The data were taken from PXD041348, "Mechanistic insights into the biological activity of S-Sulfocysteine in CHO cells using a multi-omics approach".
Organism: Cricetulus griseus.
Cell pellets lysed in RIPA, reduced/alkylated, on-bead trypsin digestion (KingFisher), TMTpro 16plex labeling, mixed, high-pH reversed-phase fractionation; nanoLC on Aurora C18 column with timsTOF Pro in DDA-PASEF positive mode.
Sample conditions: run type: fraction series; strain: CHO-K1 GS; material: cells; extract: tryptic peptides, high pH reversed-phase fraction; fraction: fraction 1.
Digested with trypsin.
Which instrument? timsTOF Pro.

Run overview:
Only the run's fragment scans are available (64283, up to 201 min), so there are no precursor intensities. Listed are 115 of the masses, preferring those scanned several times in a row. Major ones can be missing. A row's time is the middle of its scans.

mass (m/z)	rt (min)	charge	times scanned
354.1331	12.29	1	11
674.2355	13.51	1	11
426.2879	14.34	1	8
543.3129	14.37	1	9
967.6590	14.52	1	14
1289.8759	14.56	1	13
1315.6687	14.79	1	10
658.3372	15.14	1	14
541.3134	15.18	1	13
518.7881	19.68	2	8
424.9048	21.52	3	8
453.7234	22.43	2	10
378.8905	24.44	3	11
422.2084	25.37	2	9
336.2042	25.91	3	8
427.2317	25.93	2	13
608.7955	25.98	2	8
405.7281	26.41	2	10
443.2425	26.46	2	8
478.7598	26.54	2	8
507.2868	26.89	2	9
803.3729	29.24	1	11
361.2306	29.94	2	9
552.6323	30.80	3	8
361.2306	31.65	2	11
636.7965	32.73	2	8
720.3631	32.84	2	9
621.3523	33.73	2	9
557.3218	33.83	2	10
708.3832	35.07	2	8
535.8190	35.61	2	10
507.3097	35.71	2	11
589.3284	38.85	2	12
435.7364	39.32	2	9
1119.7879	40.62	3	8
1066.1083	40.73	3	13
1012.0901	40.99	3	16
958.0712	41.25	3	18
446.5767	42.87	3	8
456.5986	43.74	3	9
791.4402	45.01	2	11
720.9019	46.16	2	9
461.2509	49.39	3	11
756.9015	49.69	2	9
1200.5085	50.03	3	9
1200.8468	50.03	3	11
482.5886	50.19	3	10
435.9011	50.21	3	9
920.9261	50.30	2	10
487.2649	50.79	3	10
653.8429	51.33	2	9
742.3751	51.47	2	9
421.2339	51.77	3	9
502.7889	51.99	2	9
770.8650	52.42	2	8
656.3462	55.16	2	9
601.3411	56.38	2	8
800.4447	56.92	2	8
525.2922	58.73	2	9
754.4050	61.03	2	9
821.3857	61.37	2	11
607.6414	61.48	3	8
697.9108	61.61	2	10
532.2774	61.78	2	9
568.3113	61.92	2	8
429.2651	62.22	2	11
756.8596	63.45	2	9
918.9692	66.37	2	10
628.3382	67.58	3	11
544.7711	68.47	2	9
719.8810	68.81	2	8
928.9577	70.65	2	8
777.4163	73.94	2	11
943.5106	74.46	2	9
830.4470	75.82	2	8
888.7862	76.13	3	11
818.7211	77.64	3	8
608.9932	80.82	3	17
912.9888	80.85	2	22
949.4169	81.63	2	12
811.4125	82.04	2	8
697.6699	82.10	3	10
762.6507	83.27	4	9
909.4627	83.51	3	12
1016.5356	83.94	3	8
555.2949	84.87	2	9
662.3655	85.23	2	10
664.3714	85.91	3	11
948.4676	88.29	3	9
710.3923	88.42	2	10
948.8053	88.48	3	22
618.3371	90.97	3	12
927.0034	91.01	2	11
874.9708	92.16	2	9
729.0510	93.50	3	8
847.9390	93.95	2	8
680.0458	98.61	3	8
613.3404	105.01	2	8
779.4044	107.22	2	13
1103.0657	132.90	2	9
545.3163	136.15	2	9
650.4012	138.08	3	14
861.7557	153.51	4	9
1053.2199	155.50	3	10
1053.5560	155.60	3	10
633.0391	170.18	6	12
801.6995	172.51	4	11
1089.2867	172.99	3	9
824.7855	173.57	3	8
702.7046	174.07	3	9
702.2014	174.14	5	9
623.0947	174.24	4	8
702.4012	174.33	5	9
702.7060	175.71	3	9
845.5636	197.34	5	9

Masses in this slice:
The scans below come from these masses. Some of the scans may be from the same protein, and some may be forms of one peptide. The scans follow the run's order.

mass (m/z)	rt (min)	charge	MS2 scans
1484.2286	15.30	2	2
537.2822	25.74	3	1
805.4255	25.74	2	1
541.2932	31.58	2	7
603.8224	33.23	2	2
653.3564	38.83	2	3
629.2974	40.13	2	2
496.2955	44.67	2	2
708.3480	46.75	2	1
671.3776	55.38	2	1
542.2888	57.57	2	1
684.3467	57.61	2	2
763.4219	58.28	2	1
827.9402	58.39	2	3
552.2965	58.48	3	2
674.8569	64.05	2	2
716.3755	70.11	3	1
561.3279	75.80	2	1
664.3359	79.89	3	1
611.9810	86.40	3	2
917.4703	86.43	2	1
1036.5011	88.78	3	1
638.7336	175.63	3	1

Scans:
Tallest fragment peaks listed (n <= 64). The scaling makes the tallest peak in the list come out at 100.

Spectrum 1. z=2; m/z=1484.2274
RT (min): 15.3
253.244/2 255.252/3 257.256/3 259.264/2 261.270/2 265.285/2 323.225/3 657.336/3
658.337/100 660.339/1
Fragment ions: none made
ID: unassigned

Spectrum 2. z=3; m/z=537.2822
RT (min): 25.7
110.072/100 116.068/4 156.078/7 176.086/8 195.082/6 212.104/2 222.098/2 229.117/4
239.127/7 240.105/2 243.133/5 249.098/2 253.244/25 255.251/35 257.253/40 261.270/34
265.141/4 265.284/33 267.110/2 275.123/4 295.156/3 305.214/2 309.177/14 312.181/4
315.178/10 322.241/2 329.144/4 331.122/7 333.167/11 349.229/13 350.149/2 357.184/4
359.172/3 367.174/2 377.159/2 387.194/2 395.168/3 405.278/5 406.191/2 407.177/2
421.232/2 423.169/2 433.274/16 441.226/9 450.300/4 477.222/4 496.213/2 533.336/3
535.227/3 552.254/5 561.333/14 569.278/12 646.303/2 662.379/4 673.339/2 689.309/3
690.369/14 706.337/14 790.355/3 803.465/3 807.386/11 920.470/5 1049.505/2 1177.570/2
Fragment ions: 312.181 [y2], 441.226 [y3], 569.278 [y4], 706.337 [y5], 807.386 [y6], 920.470 [y7], 1049.505 [y8], 1177.570 [y9], 433.274 [b1], 561.333 [b2], 690.369 [b3], 803.465 [b4], 295.156 [y2-NH3], 552.254 [y4-NH3], 689.309 [y5-NH3], 790.355 [y6-NH3], 673.339 [b3-NH3], 405.278 [a1], 533.336 [a2], 662.379 [a3], 243.133 [int(EL)], 249.098 [int(EH-H2O)], 267.110 [int(EH)], 367.174 [int(THQ)], 377.159 [int(HQE-H2O)], 395.168 [int(HQE)], 496.213 [int(THQE)], 110.072 [Imm-H], 305.214 [whole tag]
ID: [+304.2071]-QQELTHQEHR - 99%
From: Vinculin (Vcl, A0A8C2MQX8)

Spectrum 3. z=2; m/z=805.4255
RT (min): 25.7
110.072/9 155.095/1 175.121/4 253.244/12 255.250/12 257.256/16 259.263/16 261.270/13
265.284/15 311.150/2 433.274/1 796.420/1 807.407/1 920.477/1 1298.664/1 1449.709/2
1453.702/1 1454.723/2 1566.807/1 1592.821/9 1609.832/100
Fragment ions: 175.121 [y1], 920.477 [y7], 433.274 [b1], 1298.664 [b8], 796.420 [precursor-H2O^2], 1609.832 [precursor], 110.072 [Imm-H]
ID: [+304.2071]-QQELTHQEHR - 90%
From: Vinculin (Vcl, A0A8C2MQX8)

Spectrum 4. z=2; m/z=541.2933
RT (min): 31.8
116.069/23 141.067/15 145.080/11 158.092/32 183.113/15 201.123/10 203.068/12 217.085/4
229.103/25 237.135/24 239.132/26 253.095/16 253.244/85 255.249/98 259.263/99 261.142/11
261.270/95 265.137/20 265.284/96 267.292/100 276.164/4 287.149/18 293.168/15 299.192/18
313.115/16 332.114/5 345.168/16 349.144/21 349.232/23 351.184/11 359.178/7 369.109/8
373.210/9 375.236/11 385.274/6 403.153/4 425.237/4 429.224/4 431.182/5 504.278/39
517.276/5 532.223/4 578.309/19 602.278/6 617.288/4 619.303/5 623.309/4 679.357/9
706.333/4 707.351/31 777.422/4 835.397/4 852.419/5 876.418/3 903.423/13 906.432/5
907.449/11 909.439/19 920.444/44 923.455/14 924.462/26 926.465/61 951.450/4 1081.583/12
Fragment ions: 276.164 [y2], 375.236 [y3], 504.278 [y4], 619.303 [y5], 706.333 [y6], 578.309 [b3], 707.351 [b4], 158.092 [y1-NH3], 602.278 [y5-NH3], 679.357 [a4], 1081.583 [precursor]
ID: [+304.2071]-ASDEVTR - 90%
From: Vinculin (Vcl, A0A8C2MQX8)

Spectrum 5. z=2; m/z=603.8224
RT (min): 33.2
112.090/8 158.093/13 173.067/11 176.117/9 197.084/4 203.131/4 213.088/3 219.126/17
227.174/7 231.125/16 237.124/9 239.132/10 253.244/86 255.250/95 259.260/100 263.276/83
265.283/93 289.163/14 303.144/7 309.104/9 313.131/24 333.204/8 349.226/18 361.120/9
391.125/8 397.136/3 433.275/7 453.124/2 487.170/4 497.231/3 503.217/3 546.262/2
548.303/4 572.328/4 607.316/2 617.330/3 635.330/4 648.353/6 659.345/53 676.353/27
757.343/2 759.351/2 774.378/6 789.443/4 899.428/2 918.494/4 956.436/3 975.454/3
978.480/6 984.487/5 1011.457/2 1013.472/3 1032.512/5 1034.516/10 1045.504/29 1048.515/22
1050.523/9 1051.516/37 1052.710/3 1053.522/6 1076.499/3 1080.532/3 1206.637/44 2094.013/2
Fragment ions: 289.163 [y2], 659.345 [y6], 774.378 [y7], 433.275 [b1], 548.303 [b2], 676.353 [b4], 789.443 [b5], 918.494 [b6], 1032.512 [b7], 158.093 [y1-NH3], 757.343 [y7-NH3], 1206.637 [precursor]
ID: [+304.2071]-QDGAIENR - 90%
From: Calcium-transporting ATPase (Atp2b1, A0A8C2MK36)

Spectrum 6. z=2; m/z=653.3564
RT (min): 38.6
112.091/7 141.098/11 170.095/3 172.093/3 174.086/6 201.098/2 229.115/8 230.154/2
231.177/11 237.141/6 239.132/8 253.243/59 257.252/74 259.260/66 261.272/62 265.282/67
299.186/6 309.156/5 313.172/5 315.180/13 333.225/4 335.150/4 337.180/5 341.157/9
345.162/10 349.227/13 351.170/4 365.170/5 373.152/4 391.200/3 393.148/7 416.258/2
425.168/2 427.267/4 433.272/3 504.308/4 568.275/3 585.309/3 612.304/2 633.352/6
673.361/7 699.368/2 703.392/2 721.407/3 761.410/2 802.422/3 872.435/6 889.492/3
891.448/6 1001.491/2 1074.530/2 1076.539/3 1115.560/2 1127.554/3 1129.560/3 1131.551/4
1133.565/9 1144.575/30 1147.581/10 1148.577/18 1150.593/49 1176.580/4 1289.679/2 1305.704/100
Fragment ions: 416.258 [y3], 673.361 [y5], 337.180 [y5^2], 433.272 [b1], 504.308 [b2], 633.352 [b3], 761.410 [b4], 872.435 [b5-H2O], 1001.491 [b6-NH3], 1305.704 [precursor]
ID: [+304.2071]-QAEQEQLR - 90%
From: mRNA export factor GLE1 (Gle1, A0A8C2N7I1)

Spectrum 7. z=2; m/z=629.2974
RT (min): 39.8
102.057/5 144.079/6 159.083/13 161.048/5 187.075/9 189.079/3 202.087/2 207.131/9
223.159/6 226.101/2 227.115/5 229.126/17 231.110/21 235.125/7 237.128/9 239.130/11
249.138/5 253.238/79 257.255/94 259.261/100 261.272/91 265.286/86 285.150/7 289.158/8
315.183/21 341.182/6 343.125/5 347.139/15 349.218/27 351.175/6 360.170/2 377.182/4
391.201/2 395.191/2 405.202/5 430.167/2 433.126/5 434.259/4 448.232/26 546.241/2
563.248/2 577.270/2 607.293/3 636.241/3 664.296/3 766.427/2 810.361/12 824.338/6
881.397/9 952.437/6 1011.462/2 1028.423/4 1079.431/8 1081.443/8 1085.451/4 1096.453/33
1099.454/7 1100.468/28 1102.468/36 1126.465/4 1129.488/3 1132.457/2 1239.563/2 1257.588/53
Fragment ions: 448.232 [y4], 824.338 [y7], 434.259 [b1], 810.361 [b4], 881.397 [b5], 952.437 [b6], 360.170 [y3-NH3], 546.241 [y5-NH3], 1257.588 [precursor]
ID: [+304.2071]-EC[+57.0215]TDAAMR - 90%
From: Anoctamin (Ano10, A0A9J7GW01)

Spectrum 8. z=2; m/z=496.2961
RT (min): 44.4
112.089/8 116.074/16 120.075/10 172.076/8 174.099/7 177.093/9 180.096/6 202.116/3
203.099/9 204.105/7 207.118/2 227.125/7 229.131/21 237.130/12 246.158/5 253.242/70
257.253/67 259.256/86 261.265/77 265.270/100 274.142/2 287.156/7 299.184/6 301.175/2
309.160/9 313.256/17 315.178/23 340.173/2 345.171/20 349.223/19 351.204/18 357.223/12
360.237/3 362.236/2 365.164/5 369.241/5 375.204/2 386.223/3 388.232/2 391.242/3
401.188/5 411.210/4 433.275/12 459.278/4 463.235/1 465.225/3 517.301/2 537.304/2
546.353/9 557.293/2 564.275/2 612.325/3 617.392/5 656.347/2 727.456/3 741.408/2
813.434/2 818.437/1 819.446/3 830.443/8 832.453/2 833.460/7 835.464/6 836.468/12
Fragment ions: 246.158 [y2], 375.204 [y3], 362.236 [b1], 433.275 [b2], 546.353 [b3], 617.392 [b4], 229.131 [y2-NH3]
ID: [+304.2071]-GALAEAR - 90%
From: Vinculin (Vcl, A0A8C2MQX8)

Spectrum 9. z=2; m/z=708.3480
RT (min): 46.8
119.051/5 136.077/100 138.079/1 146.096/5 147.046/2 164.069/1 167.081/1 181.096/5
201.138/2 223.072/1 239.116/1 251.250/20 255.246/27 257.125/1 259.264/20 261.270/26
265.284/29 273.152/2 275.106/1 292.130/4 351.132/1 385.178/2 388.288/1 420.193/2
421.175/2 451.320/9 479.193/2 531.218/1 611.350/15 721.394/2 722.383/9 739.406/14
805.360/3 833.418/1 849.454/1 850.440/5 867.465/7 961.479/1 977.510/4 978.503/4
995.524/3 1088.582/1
Fragment ions: 451.320 [y1], 611.350 [y2], 739.406 [y3], 867.465 [y4], 995.524 [y5], 421.175 [b3], 721.394 [y3-H2O], 722.383 [y3-NH3], 849.454 [y4-H2O], 850.440 [y4-NH3], 978.503 [y5-NH3], 275.106 [b2-H2O], 531.218 [b4-H2O], 257.125 [int(QQ)], 292.130 [int(YQ)], 136.077 [Imm-Y]
ID: [+42.0106]-SYQQQQC[+57.0215]K[+304.2071] - 99%
From: Small proline-rich protein 2H isoform X2 (LOC100754646, A0A9J7F751)

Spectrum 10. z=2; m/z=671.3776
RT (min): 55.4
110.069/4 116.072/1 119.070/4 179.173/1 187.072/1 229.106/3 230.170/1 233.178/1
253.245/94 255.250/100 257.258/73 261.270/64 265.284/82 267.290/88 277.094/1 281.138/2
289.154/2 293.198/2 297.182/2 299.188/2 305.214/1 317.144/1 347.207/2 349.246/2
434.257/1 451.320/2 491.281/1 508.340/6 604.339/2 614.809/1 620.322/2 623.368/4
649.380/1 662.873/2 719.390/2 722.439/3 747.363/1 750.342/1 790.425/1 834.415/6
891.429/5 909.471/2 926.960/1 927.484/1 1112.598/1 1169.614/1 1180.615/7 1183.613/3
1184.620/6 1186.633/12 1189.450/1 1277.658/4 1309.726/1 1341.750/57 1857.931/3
Fragment ions: 451.320 [y1], 508.340 [y2], 623.368 [y3], 722.439 [y4], 434.257 [b1], 491.281 [b2], 620.322 [b3], 719.390 [b4], 834.415 [b5], 891.429 [b6], 662.873 [precursor-NH3^2], 1341.750 [precursor], 305.214 [whole tag]
ID: [+304.2071]-EGEVDGK[+304.2071] - 80%; something else - 20%
From: Vinculin (Vcl, A0A8C2MQX8), if the peptide is right

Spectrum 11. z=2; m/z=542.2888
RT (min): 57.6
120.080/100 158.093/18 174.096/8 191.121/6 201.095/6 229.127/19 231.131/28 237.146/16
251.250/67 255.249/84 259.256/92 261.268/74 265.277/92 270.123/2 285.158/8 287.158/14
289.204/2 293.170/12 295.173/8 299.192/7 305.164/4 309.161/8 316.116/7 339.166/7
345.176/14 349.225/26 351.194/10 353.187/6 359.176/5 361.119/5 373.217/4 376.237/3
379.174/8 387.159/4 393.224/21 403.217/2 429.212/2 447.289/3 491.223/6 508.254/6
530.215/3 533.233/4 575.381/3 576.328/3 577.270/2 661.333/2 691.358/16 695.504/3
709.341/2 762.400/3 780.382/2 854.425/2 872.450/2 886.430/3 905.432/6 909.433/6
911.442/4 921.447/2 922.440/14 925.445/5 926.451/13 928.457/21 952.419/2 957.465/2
Fragment ions: 393.224 [y3], 508.254 [y4], 447.289 [b2], 576.328 [b3], 691.358 [b4], 762.400 [b5], 158.093 [y1-NH3], 305.164 [y2-NH3], 491.223 [y4-NH3], 120.080 [Imm-F]
ID: [+304.2071]-AAEDAFR - 50%; something else - 50%
From: Protein kinase C and casein kinase II substrate protein 3 (Pacsin3, G3GYK0), if the peptide is right

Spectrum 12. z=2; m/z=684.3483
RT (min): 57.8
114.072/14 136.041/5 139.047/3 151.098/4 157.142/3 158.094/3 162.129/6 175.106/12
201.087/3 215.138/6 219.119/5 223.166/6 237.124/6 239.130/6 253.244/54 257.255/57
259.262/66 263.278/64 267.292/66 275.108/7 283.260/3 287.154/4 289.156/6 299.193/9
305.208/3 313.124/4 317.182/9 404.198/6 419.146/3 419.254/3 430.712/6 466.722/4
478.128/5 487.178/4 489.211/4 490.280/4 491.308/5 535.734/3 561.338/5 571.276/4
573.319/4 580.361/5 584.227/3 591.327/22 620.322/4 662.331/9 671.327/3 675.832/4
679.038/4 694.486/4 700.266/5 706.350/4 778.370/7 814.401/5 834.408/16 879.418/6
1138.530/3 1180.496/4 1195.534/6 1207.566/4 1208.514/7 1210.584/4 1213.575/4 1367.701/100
Fragment ions: 490.280 [y4], 591.327 [y5], 706.350 [y6], 834.408 [y7], 419.254 [b1], 662.331 [b3], 158.094 [y1-NH3], 573.319 [y5-H2O], 675.832 [precursor-NH3^2]
ID: [+304.2071]-NDQDTLMAR - 90%
From: Inositol polyphosphate-4-phosphatase type I A (Inpp4a, A0A8C2LDH0)

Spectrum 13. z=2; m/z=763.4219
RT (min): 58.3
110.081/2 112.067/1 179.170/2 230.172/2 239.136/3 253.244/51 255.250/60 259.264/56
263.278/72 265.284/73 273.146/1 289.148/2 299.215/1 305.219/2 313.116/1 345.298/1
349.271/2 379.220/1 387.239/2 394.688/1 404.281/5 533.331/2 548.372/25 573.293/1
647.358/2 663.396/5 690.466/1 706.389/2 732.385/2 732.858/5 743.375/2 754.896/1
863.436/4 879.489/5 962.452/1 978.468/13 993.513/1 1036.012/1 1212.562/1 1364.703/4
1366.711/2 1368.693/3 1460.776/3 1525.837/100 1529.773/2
Fragment ions: 548.372 [y2], 663.396 [y3], 993.513 [y6], 404.281 [b1], 533.331 [b2], 647.358 [b3], 863.436 [b5], 978.468 [b6], 754.896 [precursor-NH3^2], 1525.837 [precursor]
ID: [+304.2071]-VENSEDPK[+304.2071] - 65%; something else - 35%
From: Vinculin (Vcl, A0A8C2MQX8), if the peptide is right

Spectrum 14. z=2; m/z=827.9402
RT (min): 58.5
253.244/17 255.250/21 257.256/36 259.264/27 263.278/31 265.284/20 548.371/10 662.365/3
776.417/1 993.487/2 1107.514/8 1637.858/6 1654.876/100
Fragment ions: 548.371 [y2], 662.365 [b3], 776.417 [b4], 1107.514 [b7], 1654.876 [precursor]
ID: [+304.2071]-EVENSEDPK[+304.2071] - 90%
From: Vinculin (Vcl, A0A8C2MQX8)

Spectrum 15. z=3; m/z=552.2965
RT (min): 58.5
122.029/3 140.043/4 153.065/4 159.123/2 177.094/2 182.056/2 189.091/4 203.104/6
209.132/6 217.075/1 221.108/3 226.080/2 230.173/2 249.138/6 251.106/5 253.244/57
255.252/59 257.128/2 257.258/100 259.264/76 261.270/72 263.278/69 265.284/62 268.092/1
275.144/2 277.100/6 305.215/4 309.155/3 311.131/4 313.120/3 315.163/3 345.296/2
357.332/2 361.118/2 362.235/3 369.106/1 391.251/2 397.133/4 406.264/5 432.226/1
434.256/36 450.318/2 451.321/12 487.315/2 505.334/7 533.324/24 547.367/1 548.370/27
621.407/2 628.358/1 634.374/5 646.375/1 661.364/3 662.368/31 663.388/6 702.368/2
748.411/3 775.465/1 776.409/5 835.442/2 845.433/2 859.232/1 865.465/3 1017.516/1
The same neutral mass as scan 14, at another charge and at about the same time. The peaks in common include that scan's b3, b4 and y2.
Fragment ions: 451.321 [y1], 548.370 [y2], 663.388 [y3], 434.256 [b1], 533.324 [b2], 662.368 [b3], 776.409 [b4], 646.375 [y3-NH3], 845.433 [b5-H2O], 406.264 [a1], 505.334 [a2], 634.374 [a3], 748.411 [a4], 305.215 [whole tag]
ID: [+304.2071]-EVENSEDPK[+304.2071] - 99%
From: Vinculin (Vcl, A0A8C2MQX8)

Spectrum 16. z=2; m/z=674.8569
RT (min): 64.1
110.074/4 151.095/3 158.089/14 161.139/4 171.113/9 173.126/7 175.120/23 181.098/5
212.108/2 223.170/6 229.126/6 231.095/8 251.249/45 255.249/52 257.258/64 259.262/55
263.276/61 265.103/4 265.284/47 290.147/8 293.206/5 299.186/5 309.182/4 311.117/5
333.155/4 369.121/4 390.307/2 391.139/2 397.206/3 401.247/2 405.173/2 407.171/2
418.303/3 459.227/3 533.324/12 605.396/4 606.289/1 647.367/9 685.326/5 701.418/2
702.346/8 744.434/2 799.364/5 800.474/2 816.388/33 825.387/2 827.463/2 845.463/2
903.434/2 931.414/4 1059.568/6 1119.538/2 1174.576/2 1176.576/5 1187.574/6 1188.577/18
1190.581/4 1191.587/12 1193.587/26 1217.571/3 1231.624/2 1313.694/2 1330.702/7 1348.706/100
Fragment ions: 175.120 [y1], 290.147 [y2], 405.173 [y3], 702.346 [y6], 816.388 [y7], 931.414 [y8], 418.303 [b1], 533.324 [b2], 647.367 [b3], 744.434 [b4], 845.463 [b5], 1059.568 [b7], 1174.576 [b8], 685.326 [y6-NH3], 799.364 [y7-NH3], 827.463 [b5-H2O], 390.307 [a1], 1348.706 [precursor]
ID: [+304.2071]-IDNPTVDDR - 99%
From: Vinculin (Vcl, A0A8C2MQX8)

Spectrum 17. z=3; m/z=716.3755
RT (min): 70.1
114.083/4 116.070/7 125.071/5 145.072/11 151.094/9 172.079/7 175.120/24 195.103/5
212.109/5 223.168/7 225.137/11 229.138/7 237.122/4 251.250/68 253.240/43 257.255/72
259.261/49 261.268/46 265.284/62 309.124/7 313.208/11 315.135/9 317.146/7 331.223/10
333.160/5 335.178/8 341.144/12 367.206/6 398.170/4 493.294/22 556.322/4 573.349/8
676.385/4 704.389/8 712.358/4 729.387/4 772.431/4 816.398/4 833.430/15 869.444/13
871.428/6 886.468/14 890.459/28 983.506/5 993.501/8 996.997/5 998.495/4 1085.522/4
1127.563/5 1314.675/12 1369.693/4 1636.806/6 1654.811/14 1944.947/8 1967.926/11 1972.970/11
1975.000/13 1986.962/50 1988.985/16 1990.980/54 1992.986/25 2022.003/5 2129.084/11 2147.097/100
Fragment ions: 175.120 [y1], 331.223 [y2], 573.349 [y4], 886.468 [y7], 1314.675 [y12], 1654.811 [y15], 871.428 [y16^2], 493.294 [b2], 704.389 [b4], 833.430 [b5], 890.459 [b6], 1972.970 [b16], 313.208 [y2-H2O], 556.322 [y4-NH3], 869.444 [y7-NH3], 983.506 [y8-NH3], 1127.563 [y10-NH3], 1636.806 [y15-H2O], 816.398 [b5-NH3], 2147.097 [precursor], 341.144 [int(PNE)], 398.170 [int(PNEG)], 712.358 [int(PTDLER)]
ID: [+304.2071]-TSPNEGLSGNPTDLERR - 99%
From: Calcium-transporting ATPase (Atp2b1, A0A8C2MK36)

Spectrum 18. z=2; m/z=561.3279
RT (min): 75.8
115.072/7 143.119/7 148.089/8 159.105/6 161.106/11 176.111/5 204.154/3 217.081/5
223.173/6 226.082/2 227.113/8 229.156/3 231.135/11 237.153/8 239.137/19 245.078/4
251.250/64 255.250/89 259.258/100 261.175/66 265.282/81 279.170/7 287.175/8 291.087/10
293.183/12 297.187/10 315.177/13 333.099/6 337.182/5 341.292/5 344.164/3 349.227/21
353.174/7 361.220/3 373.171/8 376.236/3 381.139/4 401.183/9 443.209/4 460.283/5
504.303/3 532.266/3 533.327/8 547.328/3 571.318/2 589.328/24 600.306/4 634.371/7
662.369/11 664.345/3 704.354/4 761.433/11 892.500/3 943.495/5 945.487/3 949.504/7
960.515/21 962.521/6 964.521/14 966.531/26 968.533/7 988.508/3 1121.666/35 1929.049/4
Fragment ions: 361.220 [y3], 460.283 [y4], 589.328 [y5], 704.354 [y6], 533.327 [b2], 662.369 [b3], 761.433 [b4], 571.318 [y5-H2O], 344.164 [y6-NH3^2], 634.371 [a3]
ID: [+304.2071]-IDEVVSR - 90%
From: RNA demethylase ALKBH5 (Alkbh5, A0A8C2LLG2)

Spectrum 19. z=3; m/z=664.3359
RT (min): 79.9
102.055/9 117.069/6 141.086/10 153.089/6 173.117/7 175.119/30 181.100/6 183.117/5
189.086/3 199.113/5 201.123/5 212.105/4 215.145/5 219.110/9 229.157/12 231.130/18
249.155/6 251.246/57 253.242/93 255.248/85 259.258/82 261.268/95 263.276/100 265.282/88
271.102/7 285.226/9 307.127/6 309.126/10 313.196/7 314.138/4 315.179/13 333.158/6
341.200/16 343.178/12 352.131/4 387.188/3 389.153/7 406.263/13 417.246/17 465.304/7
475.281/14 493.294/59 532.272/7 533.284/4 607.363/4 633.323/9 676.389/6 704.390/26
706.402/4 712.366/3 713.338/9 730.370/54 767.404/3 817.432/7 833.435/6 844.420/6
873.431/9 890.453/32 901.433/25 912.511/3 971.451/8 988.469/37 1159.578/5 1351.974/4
Compared with scan 17, this peptide measures about 156.12 Da lighter. The peaks in common include that scan's b2, b4, b5, b6 and y1.
Fragment ions: 175.119 [y1], 417.246 [y3], 532.272 [y4], 633.323 [y5], 730.370 [y6], 844.420 [y7], 901.433 [y8], 988.469 [y9], 406.263 [b1], 493.294 [b2], 704.390 [b4], 833.435 [b5], 890.453 [b6], 712.366 [y6-H2O], 971.451 [y9-NH3], 475.281 [b2-H2O], 873.431 [b6-NH3], 465.304 [a2], 387.188 [int(EGLS)], 102.055 [Imm-E]
ID: [+304.2071]-TSPNEGLSGNPTDLER - 99%
From: Calcium-transporting ATPase (Atp2b1, A0A8C2MK36)

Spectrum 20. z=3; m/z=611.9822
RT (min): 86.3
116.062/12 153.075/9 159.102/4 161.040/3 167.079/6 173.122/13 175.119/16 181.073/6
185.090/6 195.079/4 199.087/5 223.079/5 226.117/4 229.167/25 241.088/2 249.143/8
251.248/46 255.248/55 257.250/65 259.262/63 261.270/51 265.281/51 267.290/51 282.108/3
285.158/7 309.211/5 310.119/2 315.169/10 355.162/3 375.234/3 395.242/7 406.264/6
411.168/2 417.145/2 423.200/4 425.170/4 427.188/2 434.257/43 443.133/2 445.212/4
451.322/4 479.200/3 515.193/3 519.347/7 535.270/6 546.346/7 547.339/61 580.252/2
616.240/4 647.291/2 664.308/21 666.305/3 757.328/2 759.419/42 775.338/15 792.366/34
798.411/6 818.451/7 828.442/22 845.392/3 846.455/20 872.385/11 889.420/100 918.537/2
Fragment ions: 175.119 [y1], 375.234 [y3], 535.270 [y4], 664.308 [y5], 792.366 [y6], 889.420 [y7], 445.212 [y7^2], 434.257 [b1], 547.339 [b2], 759.419 [b4], 846.455 [b5], 775.338 [y6-NH3], 872.385 [y7-NH3], 828.442 [b5-H2O], 406.264 [a1], 519.347 [a2], 226.117 [int(PQ)], 355.162 [int(PQE)], 515.193 [int(PQEC[+57.0215])], 616.240 [int(PQEC[+57.0215]T)]
ID: [+304.2071]-ELPDSVPQEC[+57.0215]TVR - 99%
From: Myoferlin (Myof, A0A9J7JD84)

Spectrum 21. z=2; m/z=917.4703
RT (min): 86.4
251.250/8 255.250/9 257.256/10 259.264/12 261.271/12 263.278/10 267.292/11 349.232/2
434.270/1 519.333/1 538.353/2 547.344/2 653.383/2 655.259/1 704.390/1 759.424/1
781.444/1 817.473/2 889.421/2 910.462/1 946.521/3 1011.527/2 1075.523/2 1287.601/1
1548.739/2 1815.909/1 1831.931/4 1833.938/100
The same neutral mass as scan 20, in a different charge state and at about the same time. Shared peaks include that scan's b2, b4 and y7.
Fragment ions: 889.421 [y7], 1075.523 [y9], 1287.601 [y11], 547.344 [b2], 759.424 [b4], 1833.938 [precursor]
ID: [+304.2071]-ELPDSVPQEC[+57.0215]TVR - 90%
From: Myoferlin (Myof, A0A9J7JD84)

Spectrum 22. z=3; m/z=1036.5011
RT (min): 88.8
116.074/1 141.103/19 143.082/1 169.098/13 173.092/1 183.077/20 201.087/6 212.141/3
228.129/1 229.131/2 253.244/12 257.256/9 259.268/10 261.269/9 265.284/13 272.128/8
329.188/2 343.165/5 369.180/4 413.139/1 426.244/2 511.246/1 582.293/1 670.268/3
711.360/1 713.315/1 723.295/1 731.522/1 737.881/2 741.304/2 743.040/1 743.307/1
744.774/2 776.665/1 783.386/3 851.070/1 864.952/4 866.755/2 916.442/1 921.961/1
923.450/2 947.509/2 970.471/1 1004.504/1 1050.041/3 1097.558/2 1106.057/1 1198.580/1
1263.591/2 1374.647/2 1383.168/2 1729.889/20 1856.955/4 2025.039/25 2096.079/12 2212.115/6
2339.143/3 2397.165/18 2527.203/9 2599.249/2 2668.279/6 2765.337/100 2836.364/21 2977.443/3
Fragment ions: 329.188 [y3], 426.244 [y4], 783.386 [y7], 864.952 [y13^2], 1856.955 [y14], 2025.039 [y16], 2096.079 [y17], 1106.057 [y18^2], 2397.165 [y20], 1263.591 [y21^2], 2668.279 [y23], 2765.337 [y24], 1383.168 [y24^2], 201.087 [b2], 272.128 [b3], 343.165 [b4], 511.246 [b6], 582.293 [b7], 2836.364 [b26], 1004.504 [y16-NH3^2], 1097.558 [y18-NH3^2], 1374.647 [y24-NH3^2], 183.077 [b2-H2O], 173.092 [a2], 141.103 [int(AP-CO)], 143.082 [int(AA)], 169.098 [int(AP)], 369.180 [int(PAAE)]
ID: [+42.0106]-SAAAPAAEGEDAPAQPASEK[+304.2071]EPEMPGPR - 99%
From: Protein DEK (A0A8C2LGP8)

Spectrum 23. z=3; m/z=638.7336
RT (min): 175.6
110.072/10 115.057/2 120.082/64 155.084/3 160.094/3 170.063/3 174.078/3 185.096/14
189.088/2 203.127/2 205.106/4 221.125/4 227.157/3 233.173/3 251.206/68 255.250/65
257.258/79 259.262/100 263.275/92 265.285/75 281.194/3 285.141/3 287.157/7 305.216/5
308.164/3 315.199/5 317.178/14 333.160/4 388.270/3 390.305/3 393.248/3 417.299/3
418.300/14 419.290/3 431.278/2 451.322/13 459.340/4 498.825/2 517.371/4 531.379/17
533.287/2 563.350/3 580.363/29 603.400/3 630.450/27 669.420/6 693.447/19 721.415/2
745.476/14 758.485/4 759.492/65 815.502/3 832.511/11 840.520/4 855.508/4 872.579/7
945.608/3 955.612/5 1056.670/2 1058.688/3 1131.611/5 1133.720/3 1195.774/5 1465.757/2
Fragment ions: 451.322 [y1], 580.363 [y2], 693.447 [y3], 840.520 [y4], 418.300 [b1], 531.379 [b2], 630.450 [b3], 759.492 [b4], 872.579 [b5], 955.612 [b6-H2O], 1056.670 [b7-H2O], 390.305 [a1], 120.082 [Imm-F], 305.216 [whole tag]
ID: [+304.2071]-ILVELTTFLEK[+304.2071] - 99%
From: Myoferlin (Myof, A0A9J7JD84)

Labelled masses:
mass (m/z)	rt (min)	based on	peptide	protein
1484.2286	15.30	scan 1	unlabelled	-
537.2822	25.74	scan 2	[+304.2071]-QQELTHQEHR	Vcl
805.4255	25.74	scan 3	[+304.2071]-QQELTHQEHR	Vcl
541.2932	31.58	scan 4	[+304.2071]-ASDEVTR	Vcl
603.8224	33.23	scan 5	[+304.2071]-QDGAIENR	Atp2b1
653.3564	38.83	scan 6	[+304.2071]-QAEQEQLR	Gle1
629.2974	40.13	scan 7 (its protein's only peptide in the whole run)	[+304.2071]-EC[+57.0215]TDAAMR	Ano10 (rests on one peptide)
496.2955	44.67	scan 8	[+304.2071]-GALAEAR	Vcl
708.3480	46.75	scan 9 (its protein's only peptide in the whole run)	[+42.0106]-SYQQQQC[+57.0215]K[+304.2071]	Small proline-rich protein 2H isoform X2 (A0A9J7F751) (rests on one peptide)
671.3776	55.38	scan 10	[+304.2071]-EGEVDGK[+304.2071] (uncertain)	Vcl, if the peptide is right
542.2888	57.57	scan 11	[+304.2071]-AAEDAFR (uncertain)	Pacsin3, if the peptide is right
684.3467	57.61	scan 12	[+304.2071]-NDQDTLMAR	Inpp4a
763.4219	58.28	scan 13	[+304.2071]-VENSEDPK[+304.2071] (uncertain)	Vcl, if the peptide is right
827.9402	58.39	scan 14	[+304.2071]-EVENSEDPK[+304.2071]	Vcl
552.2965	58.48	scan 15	[+304.2071]-EVENSEDPK[+304.2071]	Vcl
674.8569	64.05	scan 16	[+304.2071]-IDNPTVDDR	Vcl
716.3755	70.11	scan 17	[+304.2071]-TSPNEGLSGNPTDLERR	Atp2b1
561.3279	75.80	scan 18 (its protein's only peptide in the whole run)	[+304.2071]-IDEVVSR	Alkbh5 (rests on one peptide)
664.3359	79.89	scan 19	[+304.2071]-TSPNEGLSGNPTDLER	Atp2b1
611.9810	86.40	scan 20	[+304.2071]-ELPDSVPQEC[+57.0215]TVR	Myof
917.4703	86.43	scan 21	[+304.2071]-ELPDSVPQEC[+57.0215]TVR	Myof
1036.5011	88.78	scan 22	[+42.0106]-SAAAPAAEGEDAPAQPASEK[+304.2071]EPEMPGPR	Protein DEK (A0A8C2LGP8)
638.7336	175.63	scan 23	[+304.2071]-ILVELTTFLEK[+304.2071]	Myof

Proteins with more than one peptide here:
- Scans 2, 3, 4, 8, 14, 15 and 16: 5 peptides of Vinculin (Vcl, A0A8C2MQX8). These scans cover residues 179-188, 410-416, 504-512, 770-778 and 1025-1031 of its 1134 residues. Scans 10 and 13 may belong here too.
- Scans 5, 17 and 19: 3 peptides of Calcium-transporting ATPase (Atp2b1, A0A8C2MK36). These scans cover residues 65-81 and 313-320 of its 1258 residues.
- Scans 20, 21 and 23: 2 peptides of Myoferlin (Myof, A0A9J7JD84). These scans cover residues 537-547 and 1563-1575 of its 2080 residues.